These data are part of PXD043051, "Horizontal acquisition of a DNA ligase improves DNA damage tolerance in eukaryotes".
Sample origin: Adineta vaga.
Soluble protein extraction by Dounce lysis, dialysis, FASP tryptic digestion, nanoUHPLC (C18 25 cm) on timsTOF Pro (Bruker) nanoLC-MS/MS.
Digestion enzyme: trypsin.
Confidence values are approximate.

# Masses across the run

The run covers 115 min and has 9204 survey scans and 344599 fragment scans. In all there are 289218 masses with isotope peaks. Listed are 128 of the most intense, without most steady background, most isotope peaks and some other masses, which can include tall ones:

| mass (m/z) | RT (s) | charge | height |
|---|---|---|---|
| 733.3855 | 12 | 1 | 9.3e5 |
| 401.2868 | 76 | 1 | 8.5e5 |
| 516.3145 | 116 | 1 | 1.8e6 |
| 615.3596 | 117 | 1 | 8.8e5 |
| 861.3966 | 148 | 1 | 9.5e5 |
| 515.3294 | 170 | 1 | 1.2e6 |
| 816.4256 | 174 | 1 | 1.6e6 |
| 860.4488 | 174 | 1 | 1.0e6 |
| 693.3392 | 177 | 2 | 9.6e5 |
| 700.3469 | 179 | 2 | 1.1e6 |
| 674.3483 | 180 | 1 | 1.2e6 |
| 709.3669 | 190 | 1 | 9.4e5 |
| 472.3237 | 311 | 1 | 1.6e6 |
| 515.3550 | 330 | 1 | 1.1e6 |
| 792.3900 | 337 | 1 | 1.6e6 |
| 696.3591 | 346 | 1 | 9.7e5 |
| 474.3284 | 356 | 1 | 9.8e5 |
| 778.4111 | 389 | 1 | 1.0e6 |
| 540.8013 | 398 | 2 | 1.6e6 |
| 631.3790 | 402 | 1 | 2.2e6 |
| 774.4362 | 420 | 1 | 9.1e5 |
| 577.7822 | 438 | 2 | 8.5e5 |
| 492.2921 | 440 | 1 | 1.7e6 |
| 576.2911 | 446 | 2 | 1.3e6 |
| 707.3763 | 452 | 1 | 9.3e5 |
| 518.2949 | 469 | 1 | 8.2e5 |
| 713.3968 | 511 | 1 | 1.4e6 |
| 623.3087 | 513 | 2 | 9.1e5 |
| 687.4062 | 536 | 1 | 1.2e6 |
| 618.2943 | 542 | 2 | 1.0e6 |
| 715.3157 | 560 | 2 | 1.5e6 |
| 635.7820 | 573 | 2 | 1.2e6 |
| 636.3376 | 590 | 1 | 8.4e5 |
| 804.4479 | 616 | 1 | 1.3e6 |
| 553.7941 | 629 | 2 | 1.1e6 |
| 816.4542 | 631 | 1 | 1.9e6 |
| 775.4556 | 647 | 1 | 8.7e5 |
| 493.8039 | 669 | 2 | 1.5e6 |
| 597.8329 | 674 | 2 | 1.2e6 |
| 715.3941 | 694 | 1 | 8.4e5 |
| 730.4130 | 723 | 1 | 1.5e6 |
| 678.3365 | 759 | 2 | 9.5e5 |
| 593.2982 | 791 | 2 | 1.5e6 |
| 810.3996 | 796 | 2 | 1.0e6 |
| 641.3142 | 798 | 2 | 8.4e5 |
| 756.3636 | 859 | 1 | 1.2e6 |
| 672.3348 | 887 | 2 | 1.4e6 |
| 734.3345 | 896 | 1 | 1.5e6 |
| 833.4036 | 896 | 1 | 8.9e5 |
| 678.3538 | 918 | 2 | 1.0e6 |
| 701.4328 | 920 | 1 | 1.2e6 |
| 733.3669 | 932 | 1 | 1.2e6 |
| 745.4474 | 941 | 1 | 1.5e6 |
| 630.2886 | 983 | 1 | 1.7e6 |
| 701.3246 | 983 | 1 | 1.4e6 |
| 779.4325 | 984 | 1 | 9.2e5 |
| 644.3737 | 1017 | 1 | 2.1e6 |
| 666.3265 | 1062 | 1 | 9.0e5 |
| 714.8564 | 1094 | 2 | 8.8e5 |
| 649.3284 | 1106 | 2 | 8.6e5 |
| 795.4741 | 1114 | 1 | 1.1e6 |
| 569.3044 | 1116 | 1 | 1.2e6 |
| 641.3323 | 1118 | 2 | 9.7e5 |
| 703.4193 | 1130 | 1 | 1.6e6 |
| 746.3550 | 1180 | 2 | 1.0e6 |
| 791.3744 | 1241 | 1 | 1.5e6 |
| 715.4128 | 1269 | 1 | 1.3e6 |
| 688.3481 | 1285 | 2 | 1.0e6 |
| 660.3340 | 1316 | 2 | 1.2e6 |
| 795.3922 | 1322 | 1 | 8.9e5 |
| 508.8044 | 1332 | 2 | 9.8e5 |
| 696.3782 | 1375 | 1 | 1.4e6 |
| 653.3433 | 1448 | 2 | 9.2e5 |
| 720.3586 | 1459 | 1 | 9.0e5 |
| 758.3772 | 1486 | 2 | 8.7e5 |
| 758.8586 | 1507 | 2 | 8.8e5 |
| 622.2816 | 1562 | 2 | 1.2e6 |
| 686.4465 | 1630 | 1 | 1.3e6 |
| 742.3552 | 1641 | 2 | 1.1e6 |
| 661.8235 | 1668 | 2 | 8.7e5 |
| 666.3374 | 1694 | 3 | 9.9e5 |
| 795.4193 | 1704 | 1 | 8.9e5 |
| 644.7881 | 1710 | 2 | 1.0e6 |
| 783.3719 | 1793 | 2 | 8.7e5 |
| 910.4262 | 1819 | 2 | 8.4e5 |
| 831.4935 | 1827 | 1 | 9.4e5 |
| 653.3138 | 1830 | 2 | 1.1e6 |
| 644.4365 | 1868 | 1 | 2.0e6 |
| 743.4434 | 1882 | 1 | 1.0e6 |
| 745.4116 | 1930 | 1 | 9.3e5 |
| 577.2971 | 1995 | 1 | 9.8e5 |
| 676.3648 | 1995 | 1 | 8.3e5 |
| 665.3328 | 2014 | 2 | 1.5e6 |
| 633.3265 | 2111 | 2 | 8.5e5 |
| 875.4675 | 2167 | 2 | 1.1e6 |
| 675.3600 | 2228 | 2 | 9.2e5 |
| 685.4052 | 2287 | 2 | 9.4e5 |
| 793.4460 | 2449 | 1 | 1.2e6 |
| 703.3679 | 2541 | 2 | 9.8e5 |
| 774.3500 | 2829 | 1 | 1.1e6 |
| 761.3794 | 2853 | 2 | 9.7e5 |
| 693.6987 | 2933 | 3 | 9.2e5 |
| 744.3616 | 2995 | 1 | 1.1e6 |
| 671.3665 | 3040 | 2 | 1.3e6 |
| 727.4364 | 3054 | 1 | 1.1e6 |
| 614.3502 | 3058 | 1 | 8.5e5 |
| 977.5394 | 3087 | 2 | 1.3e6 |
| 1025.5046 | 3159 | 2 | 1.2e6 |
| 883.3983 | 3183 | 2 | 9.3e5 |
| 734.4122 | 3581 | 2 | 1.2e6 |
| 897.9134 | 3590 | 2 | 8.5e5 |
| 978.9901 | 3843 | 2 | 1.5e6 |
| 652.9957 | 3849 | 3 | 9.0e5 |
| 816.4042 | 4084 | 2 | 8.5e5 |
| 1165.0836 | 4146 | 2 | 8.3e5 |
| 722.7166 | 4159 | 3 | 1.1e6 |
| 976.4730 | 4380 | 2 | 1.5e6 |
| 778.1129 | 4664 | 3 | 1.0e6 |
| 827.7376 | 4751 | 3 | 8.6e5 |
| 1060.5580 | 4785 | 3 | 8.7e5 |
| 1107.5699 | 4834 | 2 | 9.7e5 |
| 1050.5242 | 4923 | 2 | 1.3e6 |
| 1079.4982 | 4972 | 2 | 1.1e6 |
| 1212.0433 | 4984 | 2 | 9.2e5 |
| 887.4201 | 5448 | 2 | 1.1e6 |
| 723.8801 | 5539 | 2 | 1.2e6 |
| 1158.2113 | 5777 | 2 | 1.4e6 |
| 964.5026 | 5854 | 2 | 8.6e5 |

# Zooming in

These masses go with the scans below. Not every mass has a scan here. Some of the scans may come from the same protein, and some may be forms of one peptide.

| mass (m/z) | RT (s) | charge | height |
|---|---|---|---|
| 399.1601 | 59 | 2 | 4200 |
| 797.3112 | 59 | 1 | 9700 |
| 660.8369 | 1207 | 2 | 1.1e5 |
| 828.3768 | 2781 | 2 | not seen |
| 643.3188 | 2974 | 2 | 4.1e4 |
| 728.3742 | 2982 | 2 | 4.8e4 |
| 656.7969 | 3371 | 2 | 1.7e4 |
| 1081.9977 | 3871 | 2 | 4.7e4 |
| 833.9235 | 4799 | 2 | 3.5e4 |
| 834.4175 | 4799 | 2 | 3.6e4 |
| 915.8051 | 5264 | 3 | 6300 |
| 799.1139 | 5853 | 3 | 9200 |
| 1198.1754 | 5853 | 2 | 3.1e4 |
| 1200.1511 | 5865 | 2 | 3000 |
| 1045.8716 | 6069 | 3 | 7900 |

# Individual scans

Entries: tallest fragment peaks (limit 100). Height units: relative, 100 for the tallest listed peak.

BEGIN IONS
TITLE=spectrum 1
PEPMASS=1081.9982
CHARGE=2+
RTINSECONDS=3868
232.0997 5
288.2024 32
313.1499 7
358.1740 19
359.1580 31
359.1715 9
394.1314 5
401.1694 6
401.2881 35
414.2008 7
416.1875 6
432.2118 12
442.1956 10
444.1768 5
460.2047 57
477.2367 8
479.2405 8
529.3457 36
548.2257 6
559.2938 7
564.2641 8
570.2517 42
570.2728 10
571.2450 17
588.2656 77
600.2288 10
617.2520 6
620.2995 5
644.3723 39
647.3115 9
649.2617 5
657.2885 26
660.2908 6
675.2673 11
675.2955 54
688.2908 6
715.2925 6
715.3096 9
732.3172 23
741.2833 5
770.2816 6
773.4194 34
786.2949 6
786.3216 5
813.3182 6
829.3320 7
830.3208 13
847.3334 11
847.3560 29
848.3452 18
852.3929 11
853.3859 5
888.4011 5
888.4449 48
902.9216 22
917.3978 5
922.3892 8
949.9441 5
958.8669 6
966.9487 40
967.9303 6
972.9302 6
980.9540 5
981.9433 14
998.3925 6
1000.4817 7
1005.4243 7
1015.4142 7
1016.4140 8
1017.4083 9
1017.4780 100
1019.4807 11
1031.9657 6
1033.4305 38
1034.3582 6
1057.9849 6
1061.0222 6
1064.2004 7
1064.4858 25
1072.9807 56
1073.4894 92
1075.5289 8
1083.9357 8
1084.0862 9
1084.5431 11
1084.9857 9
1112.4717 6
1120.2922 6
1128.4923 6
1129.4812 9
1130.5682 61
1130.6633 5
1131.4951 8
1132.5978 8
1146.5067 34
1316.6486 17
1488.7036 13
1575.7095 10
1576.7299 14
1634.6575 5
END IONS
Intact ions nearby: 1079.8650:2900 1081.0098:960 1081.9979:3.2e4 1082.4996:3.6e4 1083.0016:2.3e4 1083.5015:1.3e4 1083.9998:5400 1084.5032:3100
Peptide call: TEQTQSGDWIEDEDQIIR (firm)
Source protein: Dihydropyrimidine dehydrogenase [NADP(+)] (B2ZF83, Adineta vaga)
Annotated peaks: 288.2024 y2, 401.2881 y3, 529.3457 y4, 644.3723 y5, 773.4194 y6, 888.4449 y7, 1017.4780 y8, 1130.5682 y9, 1316.6486 y10, 1488.7036 y12, 1575.7095 y13, 852.3929 y14^2+, 902.9216 y15^2+, 966.9487 y16^2+, 359.1580 b3, 460.2047 b4, 588.2656 b5, 675.2955 b6, 732.3172 b7, 847.3334 b8, 1033.4305 b9, 1146.5067 b10, 1634.6575 b14, 442.1956 b4-H2O, 570.2517 b5-H2O, 571.2450 b5-NH3, 657.2885 b6-H2O, 715.2925 b7-NH3, 829.3320 b8-H2O, 830.3208 b8-NH3, 1015.4142 b9-H2O, 1128.4923 b10-H2O, 1129.4812 b10-NH3, 432.2118 a4, 1005.4243 a9, 1072.9807 precursor-H2O^2+, 1073.4894 precursor-NH3^2+, 358.1740 int. QTQ, 1016.4140 b9-H2O isotope, 1017.4083 b9-H2O 2nd isotope

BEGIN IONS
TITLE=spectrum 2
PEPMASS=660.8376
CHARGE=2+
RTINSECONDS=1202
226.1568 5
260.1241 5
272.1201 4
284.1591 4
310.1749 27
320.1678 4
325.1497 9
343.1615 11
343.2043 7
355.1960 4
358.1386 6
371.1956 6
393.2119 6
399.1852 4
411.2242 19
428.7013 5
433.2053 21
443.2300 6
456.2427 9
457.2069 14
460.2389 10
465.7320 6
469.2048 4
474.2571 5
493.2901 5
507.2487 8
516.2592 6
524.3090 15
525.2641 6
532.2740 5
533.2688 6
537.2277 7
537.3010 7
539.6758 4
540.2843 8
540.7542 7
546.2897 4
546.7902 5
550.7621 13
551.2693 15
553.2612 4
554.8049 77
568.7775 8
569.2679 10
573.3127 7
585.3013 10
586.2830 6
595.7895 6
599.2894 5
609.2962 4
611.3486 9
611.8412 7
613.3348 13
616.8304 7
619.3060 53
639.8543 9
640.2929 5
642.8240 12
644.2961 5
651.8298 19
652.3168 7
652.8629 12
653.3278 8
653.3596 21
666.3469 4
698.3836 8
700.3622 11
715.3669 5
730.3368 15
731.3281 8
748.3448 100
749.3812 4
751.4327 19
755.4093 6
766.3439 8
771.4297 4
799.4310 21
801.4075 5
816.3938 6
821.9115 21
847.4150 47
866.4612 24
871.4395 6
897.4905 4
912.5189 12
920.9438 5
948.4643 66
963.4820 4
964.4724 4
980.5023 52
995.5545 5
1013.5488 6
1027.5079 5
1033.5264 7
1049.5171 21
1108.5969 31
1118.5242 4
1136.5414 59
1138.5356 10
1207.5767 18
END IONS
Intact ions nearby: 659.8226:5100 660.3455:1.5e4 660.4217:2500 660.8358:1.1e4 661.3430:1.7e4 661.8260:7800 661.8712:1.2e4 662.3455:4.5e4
Peptide call: IASTTVESVNDGK (firm)
Source protein: Dihydropyrimidine dehydrogenase [NADP(+)] (B2ZF83, Adineta vaga)
Annotated peaks: 433.2053 y4, 532.2740 y5, 619.3060 y6, 748.3448 y7, 847.4150 y8, 948.4643 y9, 1049.5171 y10, 525.2641 y10^2+, 1136.5414 y11, 568.7775 y11^2+, 1207.5767 y12, 474.2571 b5, 730.3368 y7-H2O, 731.3281 y7-NH3, 465.7320 y9-H2O^2+, 516.2592 y10-H2O^2+, 1118.5242 y11-H2O, 595.7895 y12-NH3^2+, 355.1960 b4-H2O, 456.2427 b5-H2O, 651.8298 precursor-H2O^2+, 652.3168 precursor-NH3^2+, 260.1241 int. AST

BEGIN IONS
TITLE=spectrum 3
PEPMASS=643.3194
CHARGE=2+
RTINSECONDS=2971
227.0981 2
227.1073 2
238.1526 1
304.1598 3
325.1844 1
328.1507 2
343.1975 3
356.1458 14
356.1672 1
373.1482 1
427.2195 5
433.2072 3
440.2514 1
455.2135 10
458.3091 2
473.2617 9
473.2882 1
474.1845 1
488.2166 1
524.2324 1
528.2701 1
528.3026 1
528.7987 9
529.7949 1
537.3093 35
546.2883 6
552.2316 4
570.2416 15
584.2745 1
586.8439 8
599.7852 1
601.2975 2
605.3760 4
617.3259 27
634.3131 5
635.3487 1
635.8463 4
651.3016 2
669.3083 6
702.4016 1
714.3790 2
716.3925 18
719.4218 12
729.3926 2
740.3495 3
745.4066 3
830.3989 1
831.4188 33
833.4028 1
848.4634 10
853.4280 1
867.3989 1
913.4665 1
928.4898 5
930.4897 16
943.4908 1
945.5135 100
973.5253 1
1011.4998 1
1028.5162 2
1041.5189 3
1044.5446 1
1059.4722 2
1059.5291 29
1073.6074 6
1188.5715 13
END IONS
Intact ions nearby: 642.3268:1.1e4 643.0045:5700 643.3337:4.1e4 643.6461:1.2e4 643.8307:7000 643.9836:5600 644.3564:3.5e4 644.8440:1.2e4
Peptide call: PEEVDVAIEER (firm)
Source protein: Dihydropyrimidine dehydrogenase [NADP(+)] (B2ZF83, Adineta vaga)
Annotated peaks: 304.1598 y2, 433.2072 y3, 546.2883 y4, 617.3259 y5, 716.3925 y6, 831.4188 y7, 930.4897 y8, 1059.5291 y9, 1188.5715 y10, 356.1458 b3, 455.2135 b4, 570.2416 b5, 669.3083 b6, 740.3495 b7, 853.4280 b8, 528.2701 y4-H2O, 913.4665 y8-NH3, 1041.5189 y9-H2O, 552.2316 b5-H2O, 651.3016 b6-H2O, 328.1507 a3, 427.2195 a4, 634.3131 precursor-H2O^2+

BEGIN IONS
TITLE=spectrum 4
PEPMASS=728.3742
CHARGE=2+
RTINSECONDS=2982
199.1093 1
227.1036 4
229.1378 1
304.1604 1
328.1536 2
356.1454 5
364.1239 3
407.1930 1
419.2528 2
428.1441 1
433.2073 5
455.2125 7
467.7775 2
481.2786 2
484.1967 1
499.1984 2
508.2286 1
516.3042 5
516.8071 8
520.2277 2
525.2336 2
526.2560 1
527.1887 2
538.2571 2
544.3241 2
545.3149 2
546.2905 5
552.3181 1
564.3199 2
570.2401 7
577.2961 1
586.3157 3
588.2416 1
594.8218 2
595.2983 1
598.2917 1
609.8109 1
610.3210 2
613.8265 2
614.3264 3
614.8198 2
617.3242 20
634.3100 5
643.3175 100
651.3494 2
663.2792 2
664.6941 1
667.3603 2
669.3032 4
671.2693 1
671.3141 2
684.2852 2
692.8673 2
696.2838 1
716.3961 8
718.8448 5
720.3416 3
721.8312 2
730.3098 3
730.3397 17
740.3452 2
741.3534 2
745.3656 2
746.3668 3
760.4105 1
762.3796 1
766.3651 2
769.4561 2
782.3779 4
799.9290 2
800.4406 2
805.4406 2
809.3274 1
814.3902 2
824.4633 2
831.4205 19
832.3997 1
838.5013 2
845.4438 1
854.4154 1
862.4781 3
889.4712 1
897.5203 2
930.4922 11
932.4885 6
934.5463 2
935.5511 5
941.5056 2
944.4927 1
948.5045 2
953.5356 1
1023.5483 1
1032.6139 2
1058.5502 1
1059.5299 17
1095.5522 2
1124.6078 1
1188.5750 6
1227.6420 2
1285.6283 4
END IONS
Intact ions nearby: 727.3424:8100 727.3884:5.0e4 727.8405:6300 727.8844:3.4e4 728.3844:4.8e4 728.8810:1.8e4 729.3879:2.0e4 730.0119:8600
Against scan 3, this peptide measures about 170.11 Da heavier. Recurring here: scan 3's y3, y4, y5, y6, y7, y8, y9 and y10. Shifted by that mass: scan 3's b3 to 526.2560 (b5 here), b5 to 740.3452 (b7 here), b8 to 1023.5483 (b10 here).
Peptide call: AVPEEVDVAIEER (firm)
Source protein: Dihydropyrimidine dehydrogenase [NADP(+)] (B2ZF83, Adineta vaga)
Annotated peaks: 304.1604 y2, 433.2073 y3, 546.2905 y4, 617.3242 y5, 716.3961 y6, 831.4205 y7, 930.4922 y8, 1059.5299 y9, 1188.5750 y10, 1285.6283 y11, 643.3175 y11^2+, 526.2560 b5, 740.3452 b7, 1023.5483 b10, 814.3902 y7-NH3, 634.3100 y11-H2O^2+, 199.1093 int. PE-CO, 227.1036 int. PE, 356.1454 int. PEE, 455.2125 int. VPEE, 570.2401 int. PEEVD

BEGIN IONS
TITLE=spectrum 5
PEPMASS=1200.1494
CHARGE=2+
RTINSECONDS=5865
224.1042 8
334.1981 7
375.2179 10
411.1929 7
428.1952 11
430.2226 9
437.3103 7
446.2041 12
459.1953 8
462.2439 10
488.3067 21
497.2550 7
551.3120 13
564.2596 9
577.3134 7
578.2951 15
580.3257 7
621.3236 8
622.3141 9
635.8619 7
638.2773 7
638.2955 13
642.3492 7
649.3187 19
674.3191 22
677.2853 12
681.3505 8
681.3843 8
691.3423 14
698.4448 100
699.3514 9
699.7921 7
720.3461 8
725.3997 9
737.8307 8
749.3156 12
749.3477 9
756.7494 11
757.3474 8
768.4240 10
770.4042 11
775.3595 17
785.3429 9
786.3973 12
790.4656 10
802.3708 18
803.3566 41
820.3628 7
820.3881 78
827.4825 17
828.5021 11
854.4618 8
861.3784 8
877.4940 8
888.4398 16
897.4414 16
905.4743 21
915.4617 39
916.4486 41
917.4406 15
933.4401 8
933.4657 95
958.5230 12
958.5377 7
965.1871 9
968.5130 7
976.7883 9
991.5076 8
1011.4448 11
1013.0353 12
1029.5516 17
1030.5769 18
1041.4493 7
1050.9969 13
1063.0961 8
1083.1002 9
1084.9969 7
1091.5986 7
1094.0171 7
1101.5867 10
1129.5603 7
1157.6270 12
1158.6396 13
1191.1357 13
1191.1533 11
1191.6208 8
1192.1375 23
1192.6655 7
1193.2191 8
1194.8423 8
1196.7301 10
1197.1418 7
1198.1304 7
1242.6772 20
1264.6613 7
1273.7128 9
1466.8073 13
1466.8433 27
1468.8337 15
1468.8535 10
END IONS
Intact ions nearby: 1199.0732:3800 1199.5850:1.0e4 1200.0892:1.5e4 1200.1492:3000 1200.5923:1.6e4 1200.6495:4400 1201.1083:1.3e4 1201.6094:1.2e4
Peptide call: AFGSTLNELPVIQAMEPILLDK (firm)
Source protein: Dihydropyrimidine dehydrogenase [NADP(+)] (B2ZF83, Adineta vaga)
Annotated peaks: 375.2179 y3, 488.3067 y4, 698.4448 y6, 827.4825 y7, 958.5230 y8, 1029.5516 y9, 1157.6270 y10, 635.8619 y11^2+, 1466.8433 y13, 790.4656 y14^2+, 691.3423 b7, 820.3881 b8, 933.4657 b9, 1242.6772 b12, 725.3997 y13-NH3^2+, 446.2041 b5-H2O, 674.3191 b7-NH3, 802.3708 b8-H2O, 803.3566 b8-NH3, 915.4617 b9-H2O, 916.4486 b9-NH3, 905.4743 a9, 1191.1357 precursor-H2O^2+, 1191.6208 precursor-NH3^2+, 437.3103 int. PILL, 1158.6396 y10 isotope

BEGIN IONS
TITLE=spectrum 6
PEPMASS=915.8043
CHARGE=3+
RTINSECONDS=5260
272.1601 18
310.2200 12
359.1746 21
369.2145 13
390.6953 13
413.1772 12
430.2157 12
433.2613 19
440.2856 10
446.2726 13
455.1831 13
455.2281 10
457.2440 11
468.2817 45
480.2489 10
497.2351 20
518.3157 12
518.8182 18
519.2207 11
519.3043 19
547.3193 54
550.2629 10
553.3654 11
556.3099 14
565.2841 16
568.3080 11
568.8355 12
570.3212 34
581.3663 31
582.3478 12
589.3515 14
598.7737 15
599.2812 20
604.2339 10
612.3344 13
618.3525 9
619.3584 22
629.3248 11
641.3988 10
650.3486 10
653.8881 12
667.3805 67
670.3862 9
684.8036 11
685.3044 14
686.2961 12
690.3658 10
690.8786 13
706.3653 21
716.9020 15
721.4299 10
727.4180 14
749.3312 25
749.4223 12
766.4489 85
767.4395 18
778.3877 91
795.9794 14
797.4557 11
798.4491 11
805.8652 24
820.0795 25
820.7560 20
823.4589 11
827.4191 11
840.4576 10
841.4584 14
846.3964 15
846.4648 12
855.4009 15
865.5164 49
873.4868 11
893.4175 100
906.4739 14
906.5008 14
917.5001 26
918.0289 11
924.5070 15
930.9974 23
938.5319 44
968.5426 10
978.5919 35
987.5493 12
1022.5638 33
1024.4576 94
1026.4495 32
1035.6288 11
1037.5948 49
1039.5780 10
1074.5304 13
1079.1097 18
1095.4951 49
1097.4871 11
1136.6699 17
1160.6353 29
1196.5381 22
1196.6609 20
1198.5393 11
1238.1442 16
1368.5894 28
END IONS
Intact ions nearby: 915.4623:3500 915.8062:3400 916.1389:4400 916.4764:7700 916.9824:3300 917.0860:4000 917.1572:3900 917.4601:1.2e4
Peptide call: ASLPVLSGNVVVLGAGDTAMDC[Carbamidomethyl]ATSAIR (good)
Annotated peaks: 446.2726 y4, 547.3193 y5, 618.3525 y6, 778.3877 y7, 893.4175 y8, 1024.4576 y9, 1095.4951 y10, 1196.5381 y11, 598.7737 y11^2+, 1368.5894 y13, 684.8036 y13^2+, 272.1601 b3, 369.2145 b4, 468.2817 b5, 581.3663 b6, 938.5319 b10, 1037.5948 b11, 1136.6699 b12, 846.3964 y17-NH3^2+, 440.2856 a5, 568.3080 int. PVLSGN, 685.3044 y13^2+ isotope

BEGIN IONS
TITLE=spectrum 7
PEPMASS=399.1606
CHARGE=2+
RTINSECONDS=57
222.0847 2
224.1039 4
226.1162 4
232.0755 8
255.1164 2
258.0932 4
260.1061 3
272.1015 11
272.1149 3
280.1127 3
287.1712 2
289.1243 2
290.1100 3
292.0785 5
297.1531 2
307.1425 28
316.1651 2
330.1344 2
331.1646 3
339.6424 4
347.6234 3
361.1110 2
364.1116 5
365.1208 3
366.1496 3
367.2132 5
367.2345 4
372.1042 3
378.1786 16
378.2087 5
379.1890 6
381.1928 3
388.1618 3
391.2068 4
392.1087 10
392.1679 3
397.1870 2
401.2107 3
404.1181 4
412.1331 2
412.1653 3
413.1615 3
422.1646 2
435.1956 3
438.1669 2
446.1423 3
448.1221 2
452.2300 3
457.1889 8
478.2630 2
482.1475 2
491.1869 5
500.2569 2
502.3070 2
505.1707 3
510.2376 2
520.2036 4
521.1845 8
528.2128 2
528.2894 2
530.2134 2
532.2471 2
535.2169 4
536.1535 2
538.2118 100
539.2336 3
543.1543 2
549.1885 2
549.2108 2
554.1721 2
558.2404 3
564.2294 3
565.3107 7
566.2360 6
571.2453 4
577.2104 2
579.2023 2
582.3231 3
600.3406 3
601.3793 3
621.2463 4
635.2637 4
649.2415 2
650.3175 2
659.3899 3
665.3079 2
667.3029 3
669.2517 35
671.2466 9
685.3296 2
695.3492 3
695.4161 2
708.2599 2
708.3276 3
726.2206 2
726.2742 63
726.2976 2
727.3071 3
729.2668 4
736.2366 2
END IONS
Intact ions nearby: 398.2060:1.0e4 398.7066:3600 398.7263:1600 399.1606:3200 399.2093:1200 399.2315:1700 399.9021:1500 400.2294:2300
Peptide call: AGMC[Carbamidomethyl]AC[Carbamidomethyl]K (firm)
Source protein: Dihydropyrimidine dehydrogenase [NADP(+)] (B2ZF83, Adineta vaga)
Annotated peaks: 307.1425 y2, 378.1786 y3, 538.2118 y4, 669.2517 y5, 726.2742 y6, 260.1061 b3, 520.2036 y4-H2O, 521.1845 y4-NH3, 232.0755 int. C[Carbamidomethyl]A, 292.0785 int. MC[Carbamidomethyl], 392.1087 int. C[Carbamidomethyl]AC[Carbamidomethyl]

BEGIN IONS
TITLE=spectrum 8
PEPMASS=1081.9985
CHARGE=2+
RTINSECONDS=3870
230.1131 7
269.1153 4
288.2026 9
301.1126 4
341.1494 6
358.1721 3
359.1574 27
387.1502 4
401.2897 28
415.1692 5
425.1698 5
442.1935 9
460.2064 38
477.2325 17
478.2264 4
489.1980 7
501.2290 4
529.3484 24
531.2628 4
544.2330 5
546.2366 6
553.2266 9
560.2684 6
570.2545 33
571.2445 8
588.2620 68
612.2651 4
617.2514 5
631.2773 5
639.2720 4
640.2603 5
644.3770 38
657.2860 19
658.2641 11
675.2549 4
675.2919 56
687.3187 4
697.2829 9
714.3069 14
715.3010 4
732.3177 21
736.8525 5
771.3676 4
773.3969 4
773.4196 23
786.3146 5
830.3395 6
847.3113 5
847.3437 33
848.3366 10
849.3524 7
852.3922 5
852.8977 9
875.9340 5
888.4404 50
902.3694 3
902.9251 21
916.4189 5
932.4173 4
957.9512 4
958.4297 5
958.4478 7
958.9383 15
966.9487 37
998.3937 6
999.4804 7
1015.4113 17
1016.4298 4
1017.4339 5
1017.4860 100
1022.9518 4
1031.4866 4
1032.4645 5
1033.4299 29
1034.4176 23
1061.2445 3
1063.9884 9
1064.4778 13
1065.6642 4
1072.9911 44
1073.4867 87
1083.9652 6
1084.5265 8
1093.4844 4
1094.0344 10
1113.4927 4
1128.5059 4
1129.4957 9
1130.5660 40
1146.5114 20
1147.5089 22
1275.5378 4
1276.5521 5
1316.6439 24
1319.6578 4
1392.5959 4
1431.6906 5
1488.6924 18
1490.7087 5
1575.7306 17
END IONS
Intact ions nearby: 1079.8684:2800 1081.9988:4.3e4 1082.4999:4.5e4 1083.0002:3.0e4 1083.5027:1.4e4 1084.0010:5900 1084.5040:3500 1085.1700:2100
Same precursor as scan 1 and at about the same time. The peaks in common include scan 1's y8, y9, y10, y12, y13, y14^2+, y15^2+ and y16^2+.
Peptide call: TEQTQSGDWIEDEDQIIR (firm)
Source protein: Dihydropyrimidine dehydrogenase [NADP(+)] (B2ZF83, Adineta vaga)
Annotated peaks: 288.2026 y2, 401.2897 y3, 529.3484 y4, 644.3770 y5, 773.4196 y6, 888.4404 y7, 1017.4860 y8, 1130.5660 y9, 1316.6439 y10, 1431.6906 y11, 1488.6924 y12, 1575.7306 y13, 852.3922 y14^2+, 902.9251 y15^2+, 966.9487 y16^2+, 1031.4866 y17^2+, 359.1574 b3, 460.2064 b4, 588.2620 b5, 675.2919 b6, 732.3177 b7, 847.3437 b8, 1033.4299 b9, 1146.5114 b10, 1275.5378 b11, 999.4804 y8-H2O, 957.9512 y16-H2O^2+, 958.4297 y16-NH3^2+, 1022.9518 y17-NH3^2+, 341.1494 b3-H2O, 442.1935 b4-H2O, 570.2545 b5-H2O, 571.2445 b5-NH3, 657.2860 b6-H2O, 658.2641 b6-NH3, 714.3069 b7-H2O, 715.3010 b7-NH3, 1015.4113 b9-H2O, 1128.5059 b10-H2O, 1129.4957 b10-NH3, 560.2684 a5, 1072.9911 precursor-H2O^2+, 1073.4867 precursor-NH3^2+, 230.1131 int. QT, 358.1721 int. QTQ, 852.8977 y14^2+ isotope, 958.4478 y16-H2O^2+ isotope, 1147.5089 b10 isotope, 1276.5521 b11 isotope

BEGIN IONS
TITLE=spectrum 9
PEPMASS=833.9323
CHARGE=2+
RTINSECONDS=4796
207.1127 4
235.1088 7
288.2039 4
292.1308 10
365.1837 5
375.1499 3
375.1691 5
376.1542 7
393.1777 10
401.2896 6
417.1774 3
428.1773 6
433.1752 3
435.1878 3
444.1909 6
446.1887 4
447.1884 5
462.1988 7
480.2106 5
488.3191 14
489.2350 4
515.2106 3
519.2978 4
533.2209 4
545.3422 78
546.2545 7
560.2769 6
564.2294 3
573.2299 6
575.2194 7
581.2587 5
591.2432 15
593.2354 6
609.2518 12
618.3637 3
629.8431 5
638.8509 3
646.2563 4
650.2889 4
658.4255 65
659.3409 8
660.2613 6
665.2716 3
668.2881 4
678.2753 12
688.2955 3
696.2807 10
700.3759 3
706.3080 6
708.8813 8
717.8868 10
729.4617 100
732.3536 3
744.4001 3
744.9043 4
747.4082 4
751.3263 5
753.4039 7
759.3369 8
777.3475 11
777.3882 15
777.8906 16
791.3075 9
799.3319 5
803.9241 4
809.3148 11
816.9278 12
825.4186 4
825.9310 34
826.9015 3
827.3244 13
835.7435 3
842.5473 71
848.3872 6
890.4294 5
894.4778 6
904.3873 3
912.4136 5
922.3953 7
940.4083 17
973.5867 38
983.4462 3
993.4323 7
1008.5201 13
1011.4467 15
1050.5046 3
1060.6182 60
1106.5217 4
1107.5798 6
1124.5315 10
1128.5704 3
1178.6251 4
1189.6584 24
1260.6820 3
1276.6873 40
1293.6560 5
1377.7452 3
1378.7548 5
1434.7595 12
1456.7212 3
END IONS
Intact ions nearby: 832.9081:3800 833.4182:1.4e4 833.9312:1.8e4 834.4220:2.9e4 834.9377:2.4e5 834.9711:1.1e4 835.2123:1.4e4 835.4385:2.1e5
Peptide call: LPYDAVNFEVQLMK (good)
Source protein: Dihydropyrimidine dehydrogenase [NADP(+)] (B2ZF83, Adineta vaga)
Annotated peaks: 519.2978 y4, 618.3637 y5, 747.4082 y6, 894.4778 y7, 1008.5201 y8, 1107.5798 y9, 1178.6251 y10, 1293.6560 y11, 1456.7212 y12, 777.3882 y13^2+, 489.2350 b4, 560.2769 b5, 659.3409 b6, 825.4186 precursor-NH3^2+, 777.8906 y13^2+ isotope

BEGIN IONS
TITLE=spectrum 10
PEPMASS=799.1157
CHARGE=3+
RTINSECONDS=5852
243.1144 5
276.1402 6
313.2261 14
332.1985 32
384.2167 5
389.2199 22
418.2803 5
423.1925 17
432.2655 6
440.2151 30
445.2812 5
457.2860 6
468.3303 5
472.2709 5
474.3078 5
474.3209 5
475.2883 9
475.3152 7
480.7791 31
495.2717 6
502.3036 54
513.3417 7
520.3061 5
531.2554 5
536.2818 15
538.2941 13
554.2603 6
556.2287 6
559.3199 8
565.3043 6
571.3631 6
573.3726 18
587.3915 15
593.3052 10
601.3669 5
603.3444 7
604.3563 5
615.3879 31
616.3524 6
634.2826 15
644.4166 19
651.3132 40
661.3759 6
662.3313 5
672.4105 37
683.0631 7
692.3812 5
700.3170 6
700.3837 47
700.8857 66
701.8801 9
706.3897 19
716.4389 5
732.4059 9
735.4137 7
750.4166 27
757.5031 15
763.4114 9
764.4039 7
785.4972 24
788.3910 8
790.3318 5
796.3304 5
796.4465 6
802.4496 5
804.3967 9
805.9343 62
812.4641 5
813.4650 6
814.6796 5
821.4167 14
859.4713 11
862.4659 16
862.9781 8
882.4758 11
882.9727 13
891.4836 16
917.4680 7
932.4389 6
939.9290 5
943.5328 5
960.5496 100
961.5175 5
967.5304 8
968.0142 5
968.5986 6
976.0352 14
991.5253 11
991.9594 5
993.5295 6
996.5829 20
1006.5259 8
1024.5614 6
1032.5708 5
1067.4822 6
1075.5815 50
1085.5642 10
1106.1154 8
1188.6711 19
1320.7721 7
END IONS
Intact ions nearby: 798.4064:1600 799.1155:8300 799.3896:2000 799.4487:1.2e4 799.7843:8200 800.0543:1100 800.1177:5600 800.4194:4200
Peptide call: AIFLGIGLPNPNIDPIFQNLTK (firm)
Source protein: Dihydropyrimidine dehydrogenase [NADP(+)] (B2ZF83, Adineta vaga)
Annotated peaks: 475.2883 y4, 603.3444 y5, 750.4166 y6, 960.5496 y8, 480.7791 y8^2+, 1075.5815 y9, 538.2941 y9^2+, 1188.6711 y10, 700.3837 y12^2+, 805.9343 y14^2+, 862.4659 y15^2+, 976.0352 y18^2+, 1032.5708 y19^2+, 1106.1154 y20^2+, 332.1985 b3, 445.2812 b4, 502.3036 b5, 615.3879 b6, 672.4105 b7, 785.4972 b8, 996.5829 b10, 1320.7721 b13, 732.4059 y6-H2O, 943.5328 y8-NH3, 472.2709 y8-NH3^2+, 882.4758 y16-NH3^2+, 967.5304 y18-NH3^2+, 474.3078 a5, 587.3915 a6, 644.4166 a7, 757.5031 a8, 968.5986 a10, 389.2199 int. IFQ, 440.2151 int. PNID, 536.2818 int. PNPNI, 651.3132 int. PNPNID, 700.8857 y12^2+ isotope, 882.9727 y16-NH3^2+ isotope

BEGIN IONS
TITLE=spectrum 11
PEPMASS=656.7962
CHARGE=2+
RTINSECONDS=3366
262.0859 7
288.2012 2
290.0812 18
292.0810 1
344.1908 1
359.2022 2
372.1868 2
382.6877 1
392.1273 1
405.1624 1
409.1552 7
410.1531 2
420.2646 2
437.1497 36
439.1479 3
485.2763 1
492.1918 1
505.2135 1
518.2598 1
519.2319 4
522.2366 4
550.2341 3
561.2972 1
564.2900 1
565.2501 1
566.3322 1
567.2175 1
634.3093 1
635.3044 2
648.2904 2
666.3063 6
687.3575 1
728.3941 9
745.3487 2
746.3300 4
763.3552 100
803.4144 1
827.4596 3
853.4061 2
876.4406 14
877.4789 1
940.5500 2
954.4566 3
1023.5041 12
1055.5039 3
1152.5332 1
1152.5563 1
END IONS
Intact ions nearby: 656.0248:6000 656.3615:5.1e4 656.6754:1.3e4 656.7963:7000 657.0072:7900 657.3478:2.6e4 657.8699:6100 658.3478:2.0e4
Peptide call: C[Carbamidomethyl]EFIPFC[Carbamidomethyl]SPR (tentative); or C[Carbamidomethyl]EFLPFC[Carbamidomethyl]SPR (tentative)
Source protein: Dihydropyrimidine dehydrogenase [NADP(+)] (B2ZF83, Adineta vaga)
Annotated peaks, taking the likeliest candidate: 359.2022 y3, 519.2319 y4, 666.3063 y5, 763.3552 y6, 876.4406 y7, 1023.5041 y8, 1152.5563 y9, 290.0812 b2, 437.1497 b3, 550.2341 b4, 745.3487 y6-H2O, 746.3300 y6-NH3, 262.0859 a2, 409.1552 a3, 522.2366 a4, 648.2904 precursor-NH3^2+, 405.1624 int. PFC[Carbamidomethyl], 492.1918 int. PFC[Carbamidomethyl]S

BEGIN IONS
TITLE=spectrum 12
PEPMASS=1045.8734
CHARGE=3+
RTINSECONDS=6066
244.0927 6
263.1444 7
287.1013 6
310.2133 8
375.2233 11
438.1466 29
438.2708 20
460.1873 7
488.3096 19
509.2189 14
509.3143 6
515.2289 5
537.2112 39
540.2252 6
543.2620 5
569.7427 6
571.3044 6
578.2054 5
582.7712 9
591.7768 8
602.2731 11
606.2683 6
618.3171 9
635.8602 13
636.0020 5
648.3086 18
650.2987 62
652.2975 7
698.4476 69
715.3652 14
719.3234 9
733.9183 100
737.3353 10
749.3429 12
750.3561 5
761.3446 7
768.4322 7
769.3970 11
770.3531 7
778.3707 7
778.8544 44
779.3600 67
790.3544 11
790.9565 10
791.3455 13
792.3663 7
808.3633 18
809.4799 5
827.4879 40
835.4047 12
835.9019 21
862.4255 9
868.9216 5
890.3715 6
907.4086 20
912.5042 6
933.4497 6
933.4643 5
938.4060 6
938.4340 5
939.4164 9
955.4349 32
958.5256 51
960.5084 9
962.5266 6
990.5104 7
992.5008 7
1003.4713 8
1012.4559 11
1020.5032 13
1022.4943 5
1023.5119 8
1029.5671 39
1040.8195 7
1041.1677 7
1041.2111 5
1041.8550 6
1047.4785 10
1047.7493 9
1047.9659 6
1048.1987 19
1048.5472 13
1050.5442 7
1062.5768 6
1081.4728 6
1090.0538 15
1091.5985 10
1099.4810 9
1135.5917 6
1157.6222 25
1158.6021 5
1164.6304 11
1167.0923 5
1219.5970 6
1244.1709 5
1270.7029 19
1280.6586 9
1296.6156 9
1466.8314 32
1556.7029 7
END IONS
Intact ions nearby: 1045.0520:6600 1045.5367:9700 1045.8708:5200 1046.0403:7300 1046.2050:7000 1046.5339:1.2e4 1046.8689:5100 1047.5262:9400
Compared with scan 5, this peptide measures about 736.31 Da heavier. Shared peaks include that scan's y4, y6, y7, y8, y9, y10, y11^2+ and y13. Moved by the same mass: scan 5's b8 to 1556.7029 (b14 here).
Peptide call: C[Carbamidomethyl]NYVISAFGSTLNELPVIQAMEPILLDK (firm)
Source protein: Dihydropyrimidine dehydrogenase [NADP(+)] (B2ZF83, Adineta vaga)
Annotated peaks: 375.2233 y3, 488.3096 y4, 698.4476 y6, 827.4879 y7, 958.5256 y8, 1029.5671 y9, 1157.6222 y10, 1270.7029 y11, 635.8602 y11^2+, 1466.8314 y13, 733.9183 y13^2+, 1062.5768 y19^2+, 1164.6304 y21^2+, 438.1466 b3, 537.2112 b4, 650.2987 b5, 737.3353 b6, 808.3633 b7, 955.4349 b8, 1012.4559 b9, 1099.4810 b10, 1556.7029 b14, 809.4799 y7-H2O, 719.3234 b6-H2O, 790.3544 b7-H2O, 791.3455 b7-NH3, 938.4060 b8-NH3, 1081.4728 b10-H2O, 1296.6156 b12-NH3, 509.2189 a4, 244.0927 int. NE, 310.2133 int. LPV, 438.2708 int. PVIQ, 460.1873 int. QAME

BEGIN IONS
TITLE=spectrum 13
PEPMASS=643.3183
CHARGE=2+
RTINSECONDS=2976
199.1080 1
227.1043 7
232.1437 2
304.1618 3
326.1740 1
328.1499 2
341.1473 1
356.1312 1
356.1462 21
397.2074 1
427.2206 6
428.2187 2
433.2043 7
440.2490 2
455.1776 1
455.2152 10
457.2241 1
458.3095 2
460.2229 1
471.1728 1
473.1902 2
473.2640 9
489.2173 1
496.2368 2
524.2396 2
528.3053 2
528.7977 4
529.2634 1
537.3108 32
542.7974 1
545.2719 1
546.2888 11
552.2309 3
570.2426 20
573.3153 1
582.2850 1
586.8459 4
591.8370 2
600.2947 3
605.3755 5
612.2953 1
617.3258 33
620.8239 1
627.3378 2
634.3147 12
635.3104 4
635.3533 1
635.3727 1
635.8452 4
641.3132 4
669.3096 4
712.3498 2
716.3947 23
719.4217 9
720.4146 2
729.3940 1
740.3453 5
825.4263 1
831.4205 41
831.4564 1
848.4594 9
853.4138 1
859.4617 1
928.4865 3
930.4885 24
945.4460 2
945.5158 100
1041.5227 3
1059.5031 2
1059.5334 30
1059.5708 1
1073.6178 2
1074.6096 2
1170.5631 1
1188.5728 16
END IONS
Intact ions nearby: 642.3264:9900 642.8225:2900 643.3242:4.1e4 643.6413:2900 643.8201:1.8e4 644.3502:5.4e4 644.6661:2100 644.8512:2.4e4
Same precursor as scan 3 and at about the same time. Shared peaks include scan 3's y3, y4, y5, y6, y7, y8, y9 and y10.
Peptide call: PEEVDVAIEER (firm)
Source protein: Dihydropyrimidine dehydrogenase [NADP(+)] (B2ZF83, Adineta vaga)
Annotated peaks: 304.1618 y2, 433.2043 y3, 546.2888 y4, 617.3258 y5, 716.3947 y6, 831.4205 y7, 930.4885 y8, 1059.5334 y9, 1188.5728 y10, 227.1043 b2, 356.1462 b3, 455.2152 b4, 570.2426 b5, 669.3096 b6, 740.3453 b7, 529.2634 y4-NH3, 600.2947 y5-NH3, 1041.5227 y9-H2O, 1170.5631 y10-H2O, 552.2309 b5-H2O, 199.1080 a2, 328.1499 a3, 427.2206 a4, 641.3132 a6, 712.3498 a7, 634.3147 precursor-H2O^2+, 473.1902 int. EEVD

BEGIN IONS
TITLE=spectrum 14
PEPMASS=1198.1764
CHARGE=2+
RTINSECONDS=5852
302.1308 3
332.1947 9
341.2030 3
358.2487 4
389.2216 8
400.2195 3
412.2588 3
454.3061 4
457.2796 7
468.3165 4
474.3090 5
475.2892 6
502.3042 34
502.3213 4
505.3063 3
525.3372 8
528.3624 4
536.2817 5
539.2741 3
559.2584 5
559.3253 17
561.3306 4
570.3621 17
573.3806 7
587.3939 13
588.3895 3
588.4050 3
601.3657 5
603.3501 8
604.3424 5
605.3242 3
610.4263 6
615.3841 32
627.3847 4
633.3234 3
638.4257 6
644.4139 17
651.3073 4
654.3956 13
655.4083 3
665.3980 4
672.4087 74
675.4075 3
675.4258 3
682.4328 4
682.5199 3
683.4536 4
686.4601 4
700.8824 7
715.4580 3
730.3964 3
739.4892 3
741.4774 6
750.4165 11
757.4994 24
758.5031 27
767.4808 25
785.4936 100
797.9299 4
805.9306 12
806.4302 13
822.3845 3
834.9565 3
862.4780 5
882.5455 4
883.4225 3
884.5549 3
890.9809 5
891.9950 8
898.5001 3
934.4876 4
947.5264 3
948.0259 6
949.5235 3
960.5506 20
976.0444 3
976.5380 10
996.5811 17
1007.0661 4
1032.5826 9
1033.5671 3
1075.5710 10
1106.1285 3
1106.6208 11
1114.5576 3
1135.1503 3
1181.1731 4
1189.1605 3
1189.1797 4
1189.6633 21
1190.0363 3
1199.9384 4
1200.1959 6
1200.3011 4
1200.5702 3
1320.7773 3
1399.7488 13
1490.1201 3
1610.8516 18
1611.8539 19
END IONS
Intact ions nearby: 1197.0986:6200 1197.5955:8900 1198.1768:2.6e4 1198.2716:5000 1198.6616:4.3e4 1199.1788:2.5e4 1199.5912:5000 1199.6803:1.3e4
The same neutral mass as scan 10, in a different charge state and at about the same time. Recurring here: that scan's y6, y8, y9, y14^2+, y15^2+, y18^2+, y19^2+ and y20^2+.
Peptide call: AIFLGIGLPNPNIDPIFQNLTK (firm)
Source protein: Dihydropyrimidine dehydrogenase [NADP(+)] (B2ZF83, Adineta vaga)
Annotated peaks: 475.2892 y4, 603.3501 y5, 750.4165 y6, 960.5506 y8, 1075.5710 y9, 1399.7488 y12, 1610.8516 y14, 805.9306 y14^2+, 862.4780 y15^2+, 890.9809 y16^2+, 947.5264 y17^2+, 976.0444 y18^2+, 1032.5826 y19^2+, 1106.1285 y20^2+, 332.1947 b3, 502.3042 b5, 615.3841 b6, 672.4087 b7, 785.4936 b8, 882.5455 b9, 996.5811 b10, 1320.7773 b13, 457.2796 y4-H2O, 654.3956 b7-H2O, 767.4808 b8-H2O, 474.3090 a5, 587.3939 a6, 644.4139 a7, 757.4994 a8, 1189.1605 precursor-H2O^2+, 1189.6633 precursor-NH3^2+, 389.2216 int. IFQ, 536.2817 int. PNPNI, 651.3073 int. PNPNID, 806.4302 y14^2+ isotope, 948.0259 y17^2+ isotope, 1611.8539 y14 isotope

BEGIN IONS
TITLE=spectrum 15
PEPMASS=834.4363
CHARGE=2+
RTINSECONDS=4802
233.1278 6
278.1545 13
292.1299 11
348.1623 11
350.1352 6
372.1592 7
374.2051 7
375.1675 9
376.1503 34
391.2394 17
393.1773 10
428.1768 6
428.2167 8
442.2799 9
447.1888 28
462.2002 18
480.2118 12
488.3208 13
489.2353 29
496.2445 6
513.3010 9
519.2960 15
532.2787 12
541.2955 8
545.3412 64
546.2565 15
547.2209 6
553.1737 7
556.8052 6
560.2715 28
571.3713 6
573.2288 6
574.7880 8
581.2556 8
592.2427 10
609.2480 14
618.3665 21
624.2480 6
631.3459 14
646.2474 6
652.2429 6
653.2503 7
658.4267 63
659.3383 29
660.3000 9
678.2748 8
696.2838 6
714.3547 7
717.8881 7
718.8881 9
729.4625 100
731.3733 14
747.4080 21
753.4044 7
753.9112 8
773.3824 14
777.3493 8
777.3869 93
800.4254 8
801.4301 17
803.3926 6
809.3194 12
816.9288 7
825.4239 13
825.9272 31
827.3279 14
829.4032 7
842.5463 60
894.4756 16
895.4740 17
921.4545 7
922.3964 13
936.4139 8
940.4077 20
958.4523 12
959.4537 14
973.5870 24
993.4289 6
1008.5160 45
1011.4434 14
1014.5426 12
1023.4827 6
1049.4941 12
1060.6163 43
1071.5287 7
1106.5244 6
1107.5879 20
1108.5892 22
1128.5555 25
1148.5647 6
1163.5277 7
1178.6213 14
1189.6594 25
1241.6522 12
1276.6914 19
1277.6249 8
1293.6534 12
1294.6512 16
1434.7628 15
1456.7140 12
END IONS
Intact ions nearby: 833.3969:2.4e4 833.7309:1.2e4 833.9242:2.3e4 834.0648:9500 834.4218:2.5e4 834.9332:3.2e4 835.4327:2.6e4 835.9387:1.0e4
Peptide call: LPYDAVNFEVQLMK isolated at M+1 (good)
Source protein: Dihydropyrimidine dehydrogenase [NADP(+)] (B2ZF83, Adineta vaga)
Annotated peaks: 278.1545 y2, 391.2394 y3, 519.2960 y4, 618.3665 y5, 747.4080 y6, 894.4756 y7, 1008.5160 y8, 1107.5879 y9, 1178.6213 y10, 1293.6534 y11, 1456.7140 y12, 777.3869 y13^2+, 374.2051 b3, 489.2353 b4, 560.2715 b5, 659.3383 b6, 773.3824 b7, 1049.4941 b9, 1148.5647 b10, 496.2445 y8-NH3^2+, 532.2787 a5, 631.3459 a6, 825.4239 precursor-NH3^2+, 350.1352 int. YDA, 376.1503 int. PYD, 447.1888 int. PYDA, 546.2565 int. PYDAV, 660.3000 int. PYDAVN, 825.9272 precursor-NH3^2+ isotope, 895.4740 y7 isotope, 1108.5892 y9 isotope, 1294.6512 y11 isotope
Likely co-fragmented peptide: LADQLGLEFFETSAK/2 at m/z 834.93, with 428.2167 b4, 541.2955 b5, 958.4523 y8, 1071.5287 y9, 1128.5555 y10

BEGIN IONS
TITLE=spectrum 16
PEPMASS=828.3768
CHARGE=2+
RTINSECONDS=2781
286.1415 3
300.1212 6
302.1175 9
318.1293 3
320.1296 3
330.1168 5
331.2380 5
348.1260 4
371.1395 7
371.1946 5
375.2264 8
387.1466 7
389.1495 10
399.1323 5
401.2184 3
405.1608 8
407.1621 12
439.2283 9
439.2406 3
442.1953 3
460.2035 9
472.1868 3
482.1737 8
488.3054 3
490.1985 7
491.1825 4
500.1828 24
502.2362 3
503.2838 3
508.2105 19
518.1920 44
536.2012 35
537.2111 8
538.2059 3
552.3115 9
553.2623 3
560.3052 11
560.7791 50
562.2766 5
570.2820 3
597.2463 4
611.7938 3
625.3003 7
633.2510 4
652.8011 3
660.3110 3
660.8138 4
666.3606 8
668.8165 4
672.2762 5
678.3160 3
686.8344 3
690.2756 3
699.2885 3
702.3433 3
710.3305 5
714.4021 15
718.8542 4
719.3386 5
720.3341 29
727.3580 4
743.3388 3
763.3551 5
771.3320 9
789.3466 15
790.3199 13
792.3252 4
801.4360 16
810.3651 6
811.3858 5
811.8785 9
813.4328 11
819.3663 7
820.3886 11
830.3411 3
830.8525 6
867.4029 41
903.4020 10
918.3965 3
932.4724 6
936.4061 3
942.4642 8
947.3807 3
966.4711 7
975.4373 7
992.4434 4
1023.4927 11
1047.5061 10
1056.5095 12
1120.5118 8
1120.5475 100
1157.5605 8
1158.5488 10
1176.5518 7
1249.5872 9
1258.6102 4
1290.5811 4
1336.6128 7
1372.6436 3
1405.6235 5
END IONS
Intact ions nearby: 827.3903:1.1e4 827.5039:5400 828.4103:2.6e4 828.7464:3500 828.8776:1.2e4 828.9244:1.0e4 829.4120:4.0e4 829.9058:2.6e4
Peptide call: MSTSEPGVFC[Carbamidomethyl]GGDLAK (firm)
Source protein: Dihydropyrimidine dehydrogenase [NADP(+)] (B2ZF83, Adineta vaga)
Annotated peaks: 331.2380 y3, 503.2838 y5, 560.3052 y6, 720.3341 y7, 867.4029 y8, 966.4711 y9, 1023.4927 y10, 1120.5475 y11, 560.7791 y11^2+, 1249.5872 y12, 625.3003 y12^2+, 1336.6128 y13, 668.8165 y13^2+, 719.3386 y14^2+, 320.1296 b3, 407.1621 b4, 536.2012 b5, 633.2510 b6, 690.2756 b7, 789.3466 b8, 936.4061 b9, 660.3110 y13-NH3^2+, 710.3305 y14-H2O^2+, 302.1175 b3-H2O, 389.1495 b4-H2O, 518.1920 b5-H2O, 672.2762 b7-H2O, 771.3320 b8-H2O, 918.3965 b9-H2O, 508.2105 a5, 819.3663 precursor-H2O^2+, 286.1415 int. GDL, 300.1212 int. TSE-H2O, 318.1293 int. TSE, 401.2184 int. PGVF, 405.1608 int. STSE

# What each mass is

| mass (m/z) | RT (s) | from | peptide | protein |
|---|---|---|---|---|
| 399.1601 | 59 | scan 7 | AGMC[Carbamidomethyl]AC[Carbamidomethyl]K | Dihydropyrimidine dehydrogenase [NADP(+)] (B2ZF83) |
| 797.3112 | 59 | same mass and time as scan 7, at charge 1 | AGMC[Carbamidomethyl]AC[Carbamidomethyl]K | Dihydropyrimidine dehydrogenase [NADP(+)] (B2ZF83) |
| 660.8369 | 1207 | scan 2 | IASTTVESVNDGK | Dihydropyrimidine dehydrogenase [NADP(+)] (B2ZF83) |
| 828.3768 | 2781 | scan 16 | MSTSEPGVFC[Carbamidomethyl]GGDLAK | Dihydropyrimidine dehydrogenase [NADP(+)] (B2ZF83) |
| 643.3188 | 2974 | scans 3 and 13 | PEEVDVAIEER | Dihydropyrimidine dehydrogenase [NADP(+)] (B2ZF83) |
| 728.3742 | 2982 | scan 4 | AVPEEVDVAIEER | Dihydropyrimidine dehydrogenase [NADP(+)] (B2ZF83) |
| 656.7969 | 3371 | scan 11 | C[Carbamidomethyl]EFIPFC[Carbamidomethyl]SPR (I or L uncertain) | Dihydropyrimidine dehydrogenase [NADP(+)] (B2ZF83) |
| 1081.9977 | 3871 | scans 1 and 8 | TEQTQSGDWIEDEDQIIR | Dihydropyrimidine dehydrogenase [NADP(+)] (B2ZF83) |
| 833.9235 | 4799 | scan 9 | LPYDAVNFEVQLMK | Dihydropyrimidine dehydrogenase [NADP(+)] (B2ZF83) |
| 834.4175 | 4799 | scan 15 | LPYDAVNFEVQLMK isolated at M+1 | Dihydropyrimidine dehydrogenase [NADP(+)] (B2ZF83) |
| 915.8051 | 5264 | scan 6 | ASLPVLSGNVVVLGAGDTAMDC[Carbamidomethyl]ATSAIR | - |
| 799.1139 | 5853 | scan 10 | AIFLGIGLPNPNIDPIFQNLTK | Dihydropyrimidine dehydrogenase [NADP(+)] (B2ZF83) |
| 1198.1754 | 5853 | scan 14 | AIFLGIGLPNPNIDPIFQNLTK | Dihydropyrimidine dehydrogenase [NADP(+)] (B2ZF83) |
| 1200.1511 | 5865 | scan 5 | AFGSTLNELPVIQAMEPILLDK | Dihydropyrimidine dehydrogenase [NADP(+)] (B2ZF83) |
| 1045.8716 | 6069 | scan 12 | C[Carbamidomethyl]NYVISAFGSTLNELPVIQAMEPILLDK | Dihydropyrimidine dehydrogenase [NADP(+)] (B2ZF83) |

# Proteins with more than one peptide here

- Scans 1, 2, 3, 4, 5, 7, 8, 9, 10, 11, 12, 13, 14, 15 and 16: 11 peptides of Dihydropyrimidine dehydrogenase [NADP(+)] (B2ZF83, Adineta vaga). These scans cover residues 244-257, 289-310, 330-336, 383-405, 422-439, 442-469 and 480-508 of its 968 residues.